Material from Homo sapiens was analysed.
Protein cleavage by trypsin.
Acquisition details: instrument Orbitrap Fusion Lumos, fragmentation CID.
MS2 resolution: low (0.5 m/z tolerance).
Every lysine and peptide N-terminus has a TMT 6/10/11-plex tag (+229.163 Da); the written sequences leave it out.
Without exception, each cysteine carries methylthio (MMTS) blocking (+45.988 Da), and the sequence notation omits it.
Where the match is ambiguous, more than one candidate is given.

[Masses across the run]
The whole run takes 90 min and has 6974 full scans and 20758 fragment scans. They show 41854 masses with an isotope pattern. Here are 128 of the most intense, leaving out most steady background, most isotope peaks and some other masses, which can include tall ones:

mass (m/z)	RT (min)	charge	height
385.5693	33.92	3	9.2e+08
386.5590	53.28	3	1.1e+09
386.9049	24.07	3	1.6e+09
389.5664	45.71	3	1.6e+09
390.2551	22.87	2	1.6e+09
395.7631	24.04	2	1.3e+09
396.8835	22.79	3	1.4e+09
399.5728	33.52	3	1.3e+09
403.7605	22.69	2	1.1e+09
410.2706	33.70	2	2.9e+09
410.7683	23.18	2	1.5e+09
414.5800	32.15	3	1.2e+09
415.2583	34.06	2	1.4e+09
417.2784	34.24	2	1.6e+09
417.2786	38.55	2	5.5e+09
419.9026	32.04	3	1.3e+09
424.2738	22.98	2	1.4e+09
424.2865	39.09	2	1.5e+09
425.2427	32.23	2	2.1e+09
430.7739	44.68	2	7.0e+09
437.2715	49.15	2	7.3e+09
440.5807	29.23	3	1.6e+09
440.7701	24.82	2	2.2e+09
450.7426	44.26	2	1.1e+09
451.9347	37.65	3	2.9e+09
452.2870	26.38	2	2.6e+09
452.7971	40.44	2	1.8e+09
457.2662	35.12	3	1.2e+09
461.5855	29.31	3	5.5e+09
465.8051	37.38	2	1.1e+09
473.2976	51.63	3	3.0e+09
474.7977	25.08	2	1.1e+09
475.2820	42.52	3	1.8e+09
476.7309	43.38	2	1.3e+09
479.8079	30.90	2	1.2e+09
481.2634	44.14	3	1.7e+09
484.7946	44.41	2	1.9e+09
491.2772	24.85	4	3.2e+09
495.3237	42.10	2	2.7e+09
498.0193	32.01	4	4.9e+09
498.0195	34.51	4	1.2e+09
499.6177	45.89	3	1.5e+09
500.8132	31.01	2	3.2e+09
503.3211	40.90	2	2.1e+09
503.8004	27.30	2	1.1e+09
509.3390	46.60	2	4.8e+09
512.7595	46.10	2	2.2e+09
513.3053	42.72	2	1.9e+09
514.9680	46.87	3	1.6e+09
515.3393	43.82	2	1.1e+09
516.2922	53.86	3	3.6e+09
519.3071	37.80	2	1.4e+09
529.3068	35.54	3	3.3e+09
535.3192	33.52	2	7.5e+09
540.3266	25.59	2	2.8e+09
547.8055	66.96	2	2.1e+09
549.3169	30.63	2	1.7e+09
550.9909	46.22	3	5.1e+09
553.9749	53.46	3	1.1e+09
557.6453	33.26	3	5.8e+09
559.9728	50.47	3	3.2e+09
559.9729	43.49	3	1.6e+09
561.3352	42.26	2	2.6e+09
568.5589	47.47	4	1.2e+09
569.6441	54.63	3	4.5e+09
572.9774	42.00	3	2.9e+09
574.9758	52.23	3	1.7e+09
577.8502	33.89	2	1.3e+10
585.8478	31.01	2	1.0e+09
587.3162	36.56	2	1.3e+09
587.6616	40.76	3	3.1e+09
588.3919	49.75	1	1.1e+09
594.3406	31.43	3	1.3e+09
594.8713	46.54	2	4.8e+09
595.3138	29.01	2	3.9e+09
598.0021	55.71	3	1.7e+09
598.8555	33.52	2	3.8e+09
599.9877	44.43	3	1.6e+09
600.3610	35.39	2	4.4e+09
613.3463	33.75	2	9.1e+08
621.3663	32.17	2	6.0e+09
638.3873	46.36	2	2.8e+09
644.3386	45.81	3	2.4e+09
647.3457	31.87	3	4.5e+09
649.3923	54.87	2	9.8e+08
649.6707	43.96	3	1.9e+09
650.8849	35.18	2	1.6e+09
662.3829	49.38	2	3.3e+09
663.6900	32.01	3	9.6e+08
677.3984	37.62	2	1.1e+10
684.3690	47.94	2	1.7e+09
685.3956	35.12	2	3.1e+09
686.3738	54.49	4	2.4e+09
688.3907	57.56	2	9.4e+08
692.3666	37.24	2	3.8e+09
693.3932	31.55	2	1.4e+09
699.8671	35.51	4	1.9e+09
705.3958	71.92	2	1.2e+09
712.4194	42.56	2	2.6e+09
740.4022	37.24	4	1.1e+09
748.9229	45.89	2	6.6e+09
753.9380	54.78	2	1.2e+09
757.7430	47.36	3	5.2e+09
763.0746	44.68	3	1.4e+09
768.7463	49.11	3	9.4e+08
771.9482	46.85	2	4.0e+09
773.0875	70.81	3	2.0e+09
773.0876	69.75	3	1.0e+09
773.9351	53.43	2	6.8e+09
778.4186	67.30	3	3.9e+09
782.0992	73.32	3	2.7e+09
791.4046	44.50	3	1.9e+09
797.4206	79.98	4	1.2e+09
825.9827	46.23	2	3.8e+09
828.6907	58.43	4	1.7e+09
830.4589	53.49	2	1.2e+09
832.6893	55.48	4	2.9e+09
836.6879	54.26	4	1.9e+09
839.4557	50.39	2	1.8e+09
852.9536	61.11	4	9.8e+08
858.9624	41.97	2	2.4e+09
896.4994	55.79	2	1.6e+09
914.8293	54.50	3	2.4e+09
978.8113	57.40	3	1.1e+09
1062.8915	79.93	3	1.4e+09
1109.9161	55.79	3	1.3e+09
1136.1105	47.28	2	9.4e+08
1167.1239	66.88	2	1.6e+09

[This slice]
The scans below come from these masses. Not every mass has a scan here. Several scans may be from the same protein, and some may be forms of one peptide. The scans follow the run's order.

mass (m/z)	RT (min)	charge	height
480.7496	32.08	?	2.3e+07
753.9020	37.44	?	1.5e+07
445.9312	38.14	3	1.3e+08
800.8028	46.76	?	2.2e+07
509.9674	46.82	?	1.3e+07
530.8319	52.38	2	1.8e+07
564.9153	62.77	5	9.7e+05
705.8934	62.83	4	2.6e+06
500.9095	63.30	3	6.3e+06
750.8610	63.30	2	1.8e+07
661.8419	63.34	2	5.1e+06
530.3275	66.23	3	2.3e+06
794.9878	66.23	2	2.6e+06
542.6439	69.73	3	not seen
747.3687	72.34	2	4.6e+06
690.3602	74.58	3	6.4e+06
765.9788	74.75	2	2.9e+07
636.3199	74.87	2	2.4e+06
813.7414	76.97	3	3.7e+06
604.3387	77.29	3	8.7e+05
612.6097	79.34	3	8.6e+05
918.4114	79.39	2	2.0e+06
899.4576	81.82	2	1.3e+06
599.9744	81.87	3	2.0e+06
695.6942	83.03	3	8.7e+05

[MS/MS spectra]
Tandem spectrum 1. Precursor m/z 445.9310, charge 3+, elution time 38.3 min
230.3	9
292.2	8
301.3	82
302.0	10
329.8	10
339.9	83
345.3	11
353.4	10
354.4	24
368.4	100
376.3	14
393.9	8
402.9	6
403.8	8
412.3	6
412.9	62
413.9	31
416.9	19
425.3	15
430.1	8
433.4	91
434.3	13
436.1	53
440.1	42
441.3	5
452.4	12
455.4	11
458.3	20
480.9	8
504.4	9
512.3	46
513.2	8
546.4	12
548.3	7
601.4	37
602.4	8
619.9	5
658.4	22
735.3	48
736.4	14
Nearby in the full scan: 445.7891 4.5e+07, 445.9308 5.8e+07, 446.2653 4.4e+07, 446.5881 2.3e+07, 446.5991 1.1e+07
Ion assignments:
m/z 292.2: y4-H2O++
m/z 301.3: y4++ or a1
m/z 329.8: y5++
m/z 339.9: b4++
m/z 368.4: b5++
m/z 376.3: y1
m/z 416.9: b6++
m/z 433.4: y2
m/z 434.3: y2 M+1
m/z 452.4: b7++
m/z 458.3: b2
m/z 480.9: b8++
m/z 504.4: y3 or y8++
m/z 601.4: y4
m/z 602.4: y4 M+1
m/z 658.4: y5
m/z 735.3: b5
m/z 736.4: b5 M+1
Best hit: VEGYGPAGK, fairly confident, 90%
Source protein: Cullin-7 (CUL7, Q14999)

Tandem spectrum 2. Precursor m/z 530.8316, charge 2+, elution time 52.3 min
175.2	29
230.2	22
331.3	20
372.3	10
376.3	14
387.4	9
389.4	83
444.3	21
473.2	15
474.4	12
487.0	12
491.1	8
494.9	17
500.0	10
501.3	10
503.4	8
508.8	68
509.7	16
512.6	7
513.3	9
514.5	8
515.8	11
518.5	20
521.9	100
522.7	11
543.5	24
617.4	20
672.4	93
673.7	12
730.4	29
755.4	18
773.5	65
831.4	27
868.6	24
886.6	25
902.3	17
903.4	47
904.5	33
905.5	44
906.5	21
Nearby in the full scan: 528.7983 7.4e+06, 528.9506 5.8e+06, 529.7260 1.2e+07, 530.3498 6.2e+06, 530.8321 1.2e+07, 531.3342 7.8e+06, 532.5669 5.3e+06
Ion assignments:
m/z 175.2: y1
m/z 331.3: b1
m/z 372.3: y3-NH3
m/z 389.4: y3
m/z 444.3: b2
m/z 501.3: y4-NH3
m/z 518.5: y4
m/z 521.9: prec-H2O++
m/z 543.5: b3
m/z 617.4: y5
m/z 672.4: b4
m/z 730.4: y6
m/z 755.4: b5-H2O
m/z 773.5: b5
m/z 868.6: b6-H2O
m/z 886.6: b6
Best hit: TIVETIR, tentative, 50% / TLVETIR, tentative, 50%
Source protein: Protein mono-ADP-ribosyltransferase PARP9 (PARP9, Q8IXQ6) (or a close relative)

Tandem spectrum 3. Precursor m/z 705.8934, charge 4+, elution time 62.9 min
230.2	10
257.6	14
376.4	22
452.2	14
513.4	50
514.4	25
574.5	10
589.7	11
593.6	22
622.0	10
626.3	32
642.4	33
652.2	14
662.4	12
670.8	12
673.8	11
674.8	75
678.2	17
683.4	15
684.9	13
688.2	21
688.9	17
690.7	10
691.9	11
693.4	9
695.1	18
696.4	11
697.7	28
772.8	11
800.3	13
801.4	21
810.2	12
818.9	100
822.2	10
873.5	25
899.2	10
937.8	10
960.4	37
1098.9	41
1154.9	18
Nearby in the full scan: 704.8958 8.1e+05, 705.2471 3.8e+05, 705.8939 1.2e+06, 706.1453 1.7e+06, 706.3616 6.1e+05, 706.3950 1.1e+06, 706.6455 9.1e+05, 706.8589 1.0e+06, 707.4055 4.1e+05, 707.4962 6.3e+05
Ion assignments:
m/z 376.4: y1
m/z 513.4: y2
m/z 589.7: b10++
m/z 593.6: y8++
m/z 626.3: y3
m/z 674.8: y13+++
m/z 800.3: b7
m/z 818.9: b12++
m/z 873.5: y11++
m/z 937.8: y12++
m/z 960.4: b15++
m/z 1154.9: b18++
Best hit: AAEAGGNFETTKPGELYIHK, fairly confident, 90%
Source protein: NAD(P) transhydrogenase, mitochondrial (NNT, Q13423)

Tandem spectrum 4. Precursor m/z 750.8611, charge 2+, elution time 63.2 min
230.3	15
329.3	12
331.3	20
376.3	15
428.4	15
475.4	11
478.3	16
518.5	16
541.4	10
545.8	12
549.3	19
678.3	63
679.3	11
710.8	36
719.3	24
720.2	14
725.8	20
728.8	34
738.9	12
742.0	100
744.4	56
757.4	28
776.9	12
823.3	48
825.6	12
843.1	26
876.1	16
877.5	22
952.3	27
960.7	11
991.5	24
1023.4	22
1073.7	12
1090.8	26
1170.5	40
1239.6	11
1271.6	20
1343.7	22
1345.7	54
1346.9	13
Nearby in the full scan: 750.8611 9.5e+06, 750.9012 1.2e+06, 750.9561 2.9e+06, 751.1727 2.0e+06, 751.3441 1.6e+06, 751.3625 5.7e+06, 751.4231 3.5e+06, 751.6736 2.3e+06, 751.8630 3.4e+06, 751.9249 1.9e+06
Ion assignments:
m/z 331.3: b1
m/z 478.3: b2
m/z 549.3: b3
m/z 678.3: b4
m/z 679.3: b4 M+1
m/z 742.0: prec-H2O++
m/z 823.3: y7
m/z 877.5: b6
m/z 952.3: y8
m/z 991.5: b7
m/z 1023.4: y9
m/z 1073.7: b8-NH3
m/z 1170.5: y10
m/z 1239.6: b9
Best hit: TFAEAQNVCSR, confident, 99%
Source protein: Proteoglycan 3 (PRG3, Q9Y2Y8)

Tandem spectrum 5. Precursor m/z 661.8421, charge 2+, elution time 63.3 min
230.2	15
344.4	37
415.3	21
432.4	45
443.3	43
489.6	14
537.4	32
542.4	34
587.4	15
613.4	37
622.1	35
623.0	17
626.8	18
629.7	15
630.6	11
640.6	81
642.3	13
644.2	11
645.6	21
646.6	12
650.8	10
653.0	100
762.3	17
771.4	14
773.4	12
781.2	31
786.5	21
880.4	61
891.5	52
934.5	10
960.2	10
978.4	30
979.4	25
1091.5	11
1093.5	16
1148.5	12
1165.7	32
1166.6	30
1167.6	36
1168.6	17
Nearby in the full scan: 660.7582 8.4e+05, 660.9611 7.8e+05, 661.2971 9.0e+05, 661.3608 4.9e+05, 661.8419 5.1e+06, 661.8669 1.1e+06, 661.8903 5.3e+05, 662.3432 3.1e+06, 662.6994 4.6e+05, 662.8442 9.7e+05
Ion assignments:
m/z 344.4: b1
m/z 415.3: a2
m/z 432.4: y4
m/z 443.3: b2
m/z 542.4: b3
m/z 613.4: b4
m/z 653.0: prec-H2O++
m/z 762.3: b5
m/z 781.2: y7
m/z 880.4: y8
m/z 891.5: b6
m/z 978.4: b7
m/z 979.4: y9
m/z 1091.5: b8
m/z 1148.5: b9
Best hit: NVVACESIGR, confident, 99%
Source protein: Large ribosomal subunit protein uL18m (MRPL18, Q9H0U6)

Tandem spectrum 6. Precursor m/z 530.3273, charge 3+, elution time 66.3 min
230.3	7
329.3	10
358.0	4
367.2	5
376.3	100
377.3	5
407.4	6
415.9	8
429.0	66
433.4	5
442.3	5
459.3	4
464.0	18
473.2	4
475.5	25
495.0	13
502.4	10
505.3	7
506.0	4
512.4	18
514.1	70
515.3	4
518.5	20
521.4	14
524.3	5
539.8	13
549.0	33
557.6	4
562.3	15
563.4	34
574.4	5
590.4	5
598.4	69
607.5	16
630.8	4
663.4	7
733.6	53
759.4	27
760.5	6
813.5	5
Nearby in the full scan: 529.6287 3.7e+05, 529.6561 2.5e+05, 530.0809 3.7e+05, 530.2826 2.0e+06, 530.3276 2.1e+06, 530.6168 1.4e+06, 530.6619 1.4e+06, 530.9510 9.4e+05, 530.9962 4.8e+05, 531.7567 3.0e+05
Ion assignments:
m/z 376.3: y1
m/z 377.3: y1 M+1
m/z 407.4: b6++
m/z 464.0: b7++
m/z 475.5: y2
m/z 495.0: y7++
m/z 514.1: b8++
m/z 549.0: b9-H2O++
m/z 562.3: y3
m/z 598.4: b10-H2O++
m/z 607.5: b10++ or y10-H2O++
m/z 663.4: y4
m/z 813.5: b6
Best hit: QGGELVITSVK, confident, 99%
Source protein: Secreted frizzled-related protein 2 (SFRP2, Q96HF1)

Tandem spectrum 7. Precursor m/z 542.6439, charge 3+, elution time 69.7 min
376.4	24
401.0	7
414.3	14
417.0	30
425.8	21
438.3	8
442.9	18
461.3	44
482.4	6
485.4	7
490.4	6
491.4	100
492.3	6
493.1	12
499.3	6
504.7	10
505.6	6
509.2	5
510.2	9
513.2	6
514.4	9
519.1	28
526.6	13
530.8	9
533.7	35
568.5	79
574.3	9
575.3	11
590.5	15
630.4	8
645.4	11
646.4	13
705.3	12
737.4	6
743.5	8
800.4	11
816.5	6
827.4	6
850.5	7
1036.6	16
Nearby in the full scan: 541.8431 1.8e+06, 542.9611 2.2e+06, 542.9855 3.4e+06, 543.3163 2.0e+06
Ion assignments:
m/z 376.4: y1
m/z 417.0: b6-H2O++
m/z 425.8: b6++
m/z 461.3: b7++
m/z 491.4: y2
m/z 492.3: y2 M+1
m/z 519.1: b8++
m/z 568.5: b9++
m/z 590.5: y3
m/z 705.3: y4
m/z 737.4: b5
m/z 850.5: b6
m/z 1036.6: b8
Best hit: VSYASLADVDK, confident, 99%
Source protein: Mitochondrial 10-formyltetrahydrofolate dehydrogenase (ALDH1L2, Q3SY69)

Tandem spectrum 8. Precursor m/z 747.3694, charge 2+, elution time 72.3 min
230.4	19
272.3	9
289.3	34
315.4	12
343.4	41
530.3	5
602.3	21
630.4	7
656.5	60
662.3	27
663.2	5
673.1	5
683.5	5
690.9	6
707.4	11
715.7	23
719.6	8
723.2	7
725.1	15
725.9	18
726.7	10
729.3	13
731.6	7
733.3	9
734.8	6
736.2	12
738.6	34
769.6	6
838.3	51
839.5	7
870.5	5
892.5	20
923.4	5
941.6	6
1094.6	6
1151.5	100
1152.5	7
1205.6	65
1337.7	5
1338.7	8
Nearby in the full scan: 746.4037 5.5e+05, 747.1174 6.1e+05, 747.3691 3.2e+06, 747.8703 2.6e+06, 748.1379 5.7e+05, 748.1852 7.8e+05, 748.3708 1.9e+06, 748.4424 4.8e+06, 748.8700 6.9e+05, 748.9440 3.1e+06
Ion assignments:
m/z 272.3: y2-NH3
m/z 289.3: y2
m/z 315.4: a1
m/z 343.4: b1
m/z 656.5: b4
m/z 725.1: y6
m/z 738.6: prec-H2O++
m/z 769.6: b5
m/z 838.3: y7
m/z 839.5: y7 M+1
m/z 870.5: b6
m/z 941.6: b7
m/z 1151.5: y10
m/z 1152.5: y10 M+1
m/z 1205.6: b9
Best hit: LPTDLTACDNR, confident, 99%
Source protein: NudC domain-containing protein 1 (NUDCD1, Q96RS6)

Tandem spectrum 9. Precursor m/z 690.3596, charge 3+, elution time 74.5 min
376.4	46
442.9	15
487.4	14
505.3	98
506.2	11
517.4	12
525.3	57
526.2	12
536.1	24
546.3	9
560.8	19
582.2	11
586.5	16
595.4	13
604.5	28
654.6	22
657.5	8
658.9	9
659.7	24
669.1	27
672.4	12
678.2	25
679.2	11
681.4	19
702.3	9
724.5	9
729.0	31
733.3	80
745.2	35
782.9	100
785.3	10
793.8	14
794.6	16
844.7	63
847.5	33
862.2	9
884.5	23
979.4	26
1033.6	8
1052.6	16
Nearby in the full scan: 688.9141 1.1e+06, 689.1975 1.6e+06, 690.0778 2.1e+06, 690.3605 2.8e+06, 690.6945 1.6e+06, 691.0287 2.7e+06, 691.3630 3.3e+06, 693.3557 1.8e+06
Ion assignments:
m/z 376.4: y1
m/z 487.4: y2-H2O
m/z 505.3: y2
m/z 506.2: y2 M+1
m/z 517.4: b7++
m/z 560.8: b8++
m/z 595.4: b9-H2O++
m/z 604.5: y3 or b9++
m/z 669.1: b10++
m/z 724.5: b11-H2O++
m/z 733.3: y4 or b11++
m/z 782.9: b12++
m/z 847.5: b13++
m/z 884.5: b6
m/z 1033.6: b7
Best hit: TVQLNVCSSEEVEK, confident, 99%
Source protein: D-beta-hydroxybutyrate dehydrogenase, mitochondrial (BDH1, Q02338)

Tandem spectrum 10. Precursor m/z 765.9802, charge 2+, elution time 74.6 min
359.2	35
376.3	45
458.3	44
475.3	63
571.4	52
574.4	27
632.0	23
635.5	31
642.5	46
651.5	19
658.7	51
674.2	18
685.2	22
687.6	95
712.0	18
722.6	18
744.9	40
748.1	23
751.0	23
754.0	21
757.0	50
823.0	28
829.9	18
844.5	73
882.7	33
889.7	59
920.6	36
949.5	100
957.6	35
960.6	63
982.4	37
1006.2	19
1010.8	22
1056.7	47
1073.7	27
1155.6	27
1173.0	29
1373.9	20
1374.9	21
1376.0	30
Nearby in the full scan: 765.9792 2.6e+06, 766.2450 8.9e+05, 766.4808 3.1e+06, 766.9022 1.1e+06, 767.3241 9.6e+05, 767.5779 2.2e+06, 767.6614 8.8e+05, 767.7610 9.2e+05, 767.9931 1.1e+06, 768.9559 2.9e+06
Ion assignments:
m/z 359.2: b1
m/z 376.3: y1
m/z 458.3: b2
m/z 475.3: y2
m/z 571.4: b3
m/z 574.4: y3
m/z 642.5: b4
m/z 687.6: y4
m/z 757.0: prec-H2O++
m/z 844.5: b6
m/z 889.7: y6
m/z 957.6: b7
m/z 960.6: y7
m/z 1056.7: b8
m/z 1073.7: y8
m/z 1155.6: b9
Best hit: EVLASDLVVK, confident, 99%
Source protein: NAD(P) transhydrogenase, mitochondrial (NNT, Q13423)

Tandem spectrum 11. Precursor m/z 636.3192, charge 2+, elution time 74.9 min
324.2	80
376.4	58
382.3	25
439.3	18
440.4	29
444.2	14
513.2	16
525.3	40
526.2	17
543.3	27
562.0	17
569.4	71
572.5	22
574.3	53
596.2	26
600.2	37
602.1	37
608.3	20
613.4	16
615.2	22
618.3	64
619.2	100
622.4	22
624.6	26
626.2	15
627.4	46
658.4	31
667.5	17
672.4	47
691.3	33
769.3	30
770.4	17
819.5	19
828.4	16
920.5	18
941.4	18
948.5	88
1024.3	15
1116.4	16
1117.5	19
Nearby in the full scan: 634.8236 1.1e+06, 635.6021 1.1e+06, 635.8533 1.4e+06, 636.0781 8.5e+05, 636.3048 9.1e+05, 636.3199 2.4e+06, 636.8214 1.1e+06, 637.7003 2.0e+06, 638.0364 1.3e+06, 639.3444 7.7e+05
Ion assignments:
m/z 324.2: y2
m/z 444.2: b2
m/z 525.3: b3-H2O
m/z 526.2: b3-H2O M+1
m/z 543.3: b3
m/z 600.2: y4
m/z 627.4: prec-H2O++
m/z 672.4: b4
m/z 819.5: b5
m/z 828.4: y6
m/z 920.5: a6
m/z 941.4: y7
m/z 948.5: b6
Best hit: TIVEFECR, confident, 99%
Source protein: CXXC motif containing zinc binding protein (CZIB, Q9NWV4)

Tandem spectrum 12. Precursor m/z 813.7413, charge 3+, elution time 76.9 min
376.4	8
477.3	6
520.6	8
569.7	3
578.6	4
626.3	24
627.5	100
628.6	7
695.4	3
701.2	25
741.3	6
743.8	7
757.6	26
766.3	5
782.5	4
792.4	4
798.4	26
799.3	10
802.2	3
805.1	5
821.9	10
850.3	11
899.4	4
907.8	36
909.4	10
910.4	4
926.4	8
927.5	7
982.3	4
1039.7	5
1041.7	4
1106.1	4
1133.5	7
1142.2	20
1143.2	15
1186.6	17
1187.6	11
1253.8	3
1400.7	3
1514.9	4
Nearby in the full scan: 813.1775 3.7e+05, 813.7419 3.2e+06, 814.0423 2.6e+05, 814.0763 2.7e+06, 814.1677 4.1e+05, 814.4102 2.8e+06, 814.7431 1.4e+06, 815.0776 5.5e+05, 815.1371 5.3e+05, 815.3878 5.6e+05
Ion assignments:
m/z 376.4: y1
m/z 477.3: y2
m/z 626.3: y3
m/z 627.5: b8++
m/z 695.4: b3-NH3
m/z 701.2: y10++ or b9++
m/z 741.3: y4
m/z 757.6: b10++
m/z 792.4: b4-NH3
m/z 798.4: y5
m/z 799.3: y5 M+1
m/z 821.9: b11++
m/z 850.3: b12++
m/z 907.8: b13++
m/z 909.4: y6-NH3
m/z 926.4: y6
m/z 982.3: b14++
m/z 1186.6: y8
m/z 1187.6: y8 M+1
m/z 1253.8: b8
Best hit: YYRPTEVDFLQGDCTK, confident, 99%
Source protein: GDP-mannose 4,6 dehydratase (GMDS, O60547)

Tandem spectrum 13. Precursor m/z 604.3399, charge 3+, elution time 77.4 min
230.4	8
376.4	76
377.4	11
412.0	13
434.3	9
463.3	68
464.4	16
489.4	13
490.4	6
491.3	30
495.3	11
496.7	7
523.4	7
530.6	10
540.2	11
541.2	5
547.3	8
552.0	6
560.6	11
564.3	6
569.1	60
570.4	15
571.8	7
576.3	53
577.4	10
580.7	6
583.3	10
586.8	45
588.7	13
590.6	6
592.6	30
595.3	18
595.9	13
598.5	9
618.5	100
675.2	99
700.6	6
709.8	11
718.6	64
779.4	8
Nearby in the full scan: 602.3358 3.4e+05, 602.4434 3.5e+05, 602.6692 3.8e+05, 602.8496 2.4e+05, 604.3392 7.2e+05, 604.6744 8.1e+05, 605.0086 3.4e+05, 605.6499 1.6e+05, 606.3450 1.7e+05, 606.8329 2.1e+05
Ion assignments:
m/z 376.4: y1
m/z 377.4: y1 M+1
m/z 412.0: y5++
m/z 463.3: y2
m/z 464.4: y2 M+1
m/z 495.3: b7++
m/z 547.3: a3
m/z 569.1: b8++
m/z 576.3: y3
m/z 577.4: y3 M+1
m/z 598.5: prec-H2O+++
m/z 618.5: b9++
m/z 675.2: b10++ or y4
m/z 718.6: b11++
m/z 779.4: b5
Best hit: EESFGPIM(ox)VISK, confident, 99%
Source protein: Mitochondrial 10-formyltetrahydrofolate dehydrogenase (ALDH1L2, Q3SY69)

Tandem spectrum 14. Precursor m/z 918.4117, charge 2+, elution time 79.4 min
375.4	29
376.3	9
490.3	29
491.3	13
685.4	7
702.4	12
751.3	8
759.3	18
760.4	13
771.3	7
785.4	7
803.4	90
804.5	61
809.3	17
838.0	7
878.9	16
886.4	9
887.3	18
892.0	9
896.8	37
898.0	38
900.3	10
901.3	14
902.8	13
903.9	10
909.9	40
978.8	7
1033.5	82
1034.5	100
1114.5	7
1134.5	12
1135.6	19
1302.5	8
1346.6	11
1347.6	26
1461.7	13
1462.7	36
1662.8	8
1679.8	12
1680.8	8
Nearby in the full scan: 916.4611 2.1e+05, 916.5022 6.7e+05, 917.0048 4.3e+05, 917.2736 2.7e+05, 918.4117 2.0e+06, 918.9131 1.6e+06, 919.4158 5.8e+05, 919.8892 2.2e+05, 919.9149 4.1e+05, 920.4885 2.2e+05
Ion assignments:
m/z 375.4: y3
m/z 376.3: y3 M+1
m/z 490.3: y4
m/z 491.3: y4 M+1
m/z 685.4: y6-NH3
m/z 702.4: y6
m/z 771.3: b5
m/z 785.4: y7-H2O
m/z 803.4: y7
m/z 1033.5: b7
m/z 1134.5: b8
m/z 1135.6: y10-NH3
m/z 1346.6: b10
m/z 1461.7: b11
Best hit: GTFCSFDTPDDSIR, fairly confident, 90%
Source protein: 4-aminobutyrate aminotransferase, mitochondrial (ABAT, P80404)

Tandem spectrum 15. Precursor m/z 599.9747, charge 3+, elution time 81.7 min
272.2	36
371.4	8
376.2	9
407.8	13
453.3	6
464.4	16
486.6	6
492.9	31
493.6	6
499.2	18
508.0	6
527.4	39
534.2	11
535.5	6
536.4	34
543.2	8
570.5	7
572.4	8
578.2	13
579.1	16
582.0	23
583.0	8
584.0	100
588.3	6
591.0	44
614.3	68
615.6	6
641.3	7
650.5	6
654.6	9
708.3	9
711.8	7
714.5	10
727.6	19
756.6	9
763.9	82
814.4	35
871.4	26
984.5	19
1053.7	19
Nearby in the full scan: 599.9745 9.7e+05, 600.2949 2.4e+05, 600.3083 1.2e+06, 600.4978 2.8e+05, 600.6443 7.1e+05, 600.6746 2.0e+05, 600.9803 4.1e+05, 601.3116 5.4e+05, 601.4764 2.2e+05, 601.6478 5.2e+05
Ion assignments:
m/z 272.2: y2
m/z 371.4: y3
m/z 407.8: y7++
m/z 464.4: y8++
m/z 492.9: b6++
m/z 499.2: y4
m/z 527.4: b7-H2O++
m/z 536.4: b7++
m/z 584.0: b8-H2O++
m/z 614.3: y5
m/z 641.3: b9-H2O++
m/z 650.5: b9++
m/z 708.3: b4
m/z 714.5: b10++
m/z 727.6: y6
m/z 763.9: b11++
m/z 814.4: y7
m/z 871.4: b5
m/z 984.5: b6
Best hit: VECTYISIDQVPR, confident, 99%
Source protein: Secernin-1 (SCRN1, Q12765)

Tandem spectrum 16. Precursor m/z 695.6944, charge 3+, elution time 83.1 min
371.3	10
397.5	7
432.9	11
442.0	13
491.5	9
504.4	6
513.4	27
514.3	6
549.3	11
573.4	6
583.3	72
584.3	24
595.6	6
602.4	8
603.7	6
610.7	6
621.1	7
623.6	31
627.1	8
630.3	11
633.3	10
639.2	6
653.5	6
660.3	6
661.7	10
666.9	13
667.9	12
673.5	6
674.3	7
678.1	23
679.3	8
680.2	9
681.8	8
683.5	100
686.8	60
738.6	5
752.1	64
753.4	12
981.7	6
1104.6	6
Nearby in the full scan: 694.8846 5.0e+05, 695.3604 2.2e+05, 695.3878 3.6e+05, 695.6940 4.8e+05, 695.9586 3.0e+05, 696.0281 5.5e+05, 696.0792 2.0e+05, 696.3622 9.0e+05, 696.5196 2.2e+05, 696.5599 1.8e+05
Ion assignments:
m/z 371.3: y3
m/z 442.0: b7++
m/z 491.5: b8++
m/z 513.4: b3
m/z 514.3: b3 M+1
m/z 549.3: b9++
m/z 583.3: y5
m/z 584.3: y5 M+1
m/z 602.4: y11++
m/z 623.6: b10++
m/z 666.9: b11++
m/z 679.3: y6-NH3
m/z 681.8: y13++
m/z 686.8: b12-H2O++
m/z 738.6: y14++
m/z 752.1: b13++
m/z 753.4: y7
m/z 981.7: b8
m/z 1104.6: y10
Best hit: VAIPNSAVDCSGLPDPVR, fairly confident, 90%
Source protein: Endosome/lysosome-associated apoptosis and autophagy regulator family member 2 (ELAPOR2, A8MWY0)

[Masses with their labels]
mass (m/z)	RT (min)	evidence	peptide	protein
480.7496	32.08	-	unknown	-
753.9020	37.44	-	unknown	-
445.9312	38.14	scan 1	VEGYGPAGK	CUL7
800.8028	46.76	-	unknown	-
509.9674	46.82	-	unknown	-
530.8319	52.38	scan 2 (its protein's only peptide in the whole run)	TIVETIR (I or L uncertain)	PARP9 (or a close relative) (rests on one peptide)
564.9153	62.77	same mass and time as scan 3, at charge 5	AAEAGGNFETTKPGELYIHK	NNT
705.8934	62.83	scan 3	AAEAGGNFETTKPGELYIHK	NNT
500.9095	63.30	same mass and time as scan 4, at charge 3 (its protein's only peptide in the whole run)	TFAEAQNVCSR	PRG3 (rests on one peptide)
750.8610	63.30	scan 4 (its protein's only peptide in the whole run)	TFAEAQNVCSR	PRG3 (rests on one peptide)
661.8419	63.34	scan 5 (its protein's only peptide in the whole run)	NVVACESIGR	MRPL18 (rests on one peptide)
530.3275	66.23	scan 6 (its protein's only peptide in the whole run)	QGGELVITSVK	SFRP2 (rests on one peptide)
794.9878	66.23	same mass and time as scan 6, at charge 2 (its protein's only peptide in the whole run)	QGGELVITSVK	SFRP2 (rests on one peptide)
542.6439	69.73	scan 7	VSYASLADVDK	ALDH1L2
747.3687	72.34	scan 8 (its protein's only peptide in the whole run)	LPTDLTACDNR	NUDCD1 (rests on one peptide)
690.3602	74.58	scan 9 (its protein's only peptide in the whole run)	TVQLNVCSSEEVEK	BDH1 (rests on one peptide)
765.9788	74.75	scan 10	EVLASDLVVK	NNT
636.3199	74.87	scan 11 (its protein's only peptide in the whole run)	TIVEFECR	CZIB (rests on one peptide)
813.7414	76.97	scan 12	YYRPTEVDFLQGDCTK	GMDS
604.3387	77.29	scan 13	EESFGPIM(ox)VISK	ALDH1L2
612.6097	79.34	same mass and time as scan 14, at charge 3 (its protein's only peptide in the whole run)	GTFCSFDTPDDSIR	ABAT (rests on one peptide)
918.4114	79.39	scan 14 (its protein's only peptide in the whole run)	GTFCSFDTPDDSIR	ABAT (rests on one peptide)
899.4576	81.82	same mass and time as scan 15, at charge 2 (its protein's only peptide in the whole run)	VECTYISIDQVPR	SCRN1 (rests on one peptide)
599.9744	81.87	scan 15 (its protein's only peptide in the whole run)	VECTYISIDQVPR	SCRN1 (rests on one peptide)
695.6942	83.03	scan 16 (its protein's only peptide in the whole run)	VAIPNSAVDCSGLPDPVR	ELAPOR2 (rests on one peptide)

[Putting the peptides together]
- Scans 3 and 10: 2 peptides of NAD(P) transhydrogenase, mitochondrial (NNT, Q13423). These scans cover residues 118-127 and 347-366 of its 1086 residues.
- Scans 7 and 13: 2 peptides of Mitochondrial 10-formyltetrahydrofolate dehydrogenase (ALDH1L2, Q3SY69). These scans cover residues 474-484 and 824-835 of its 923 residues.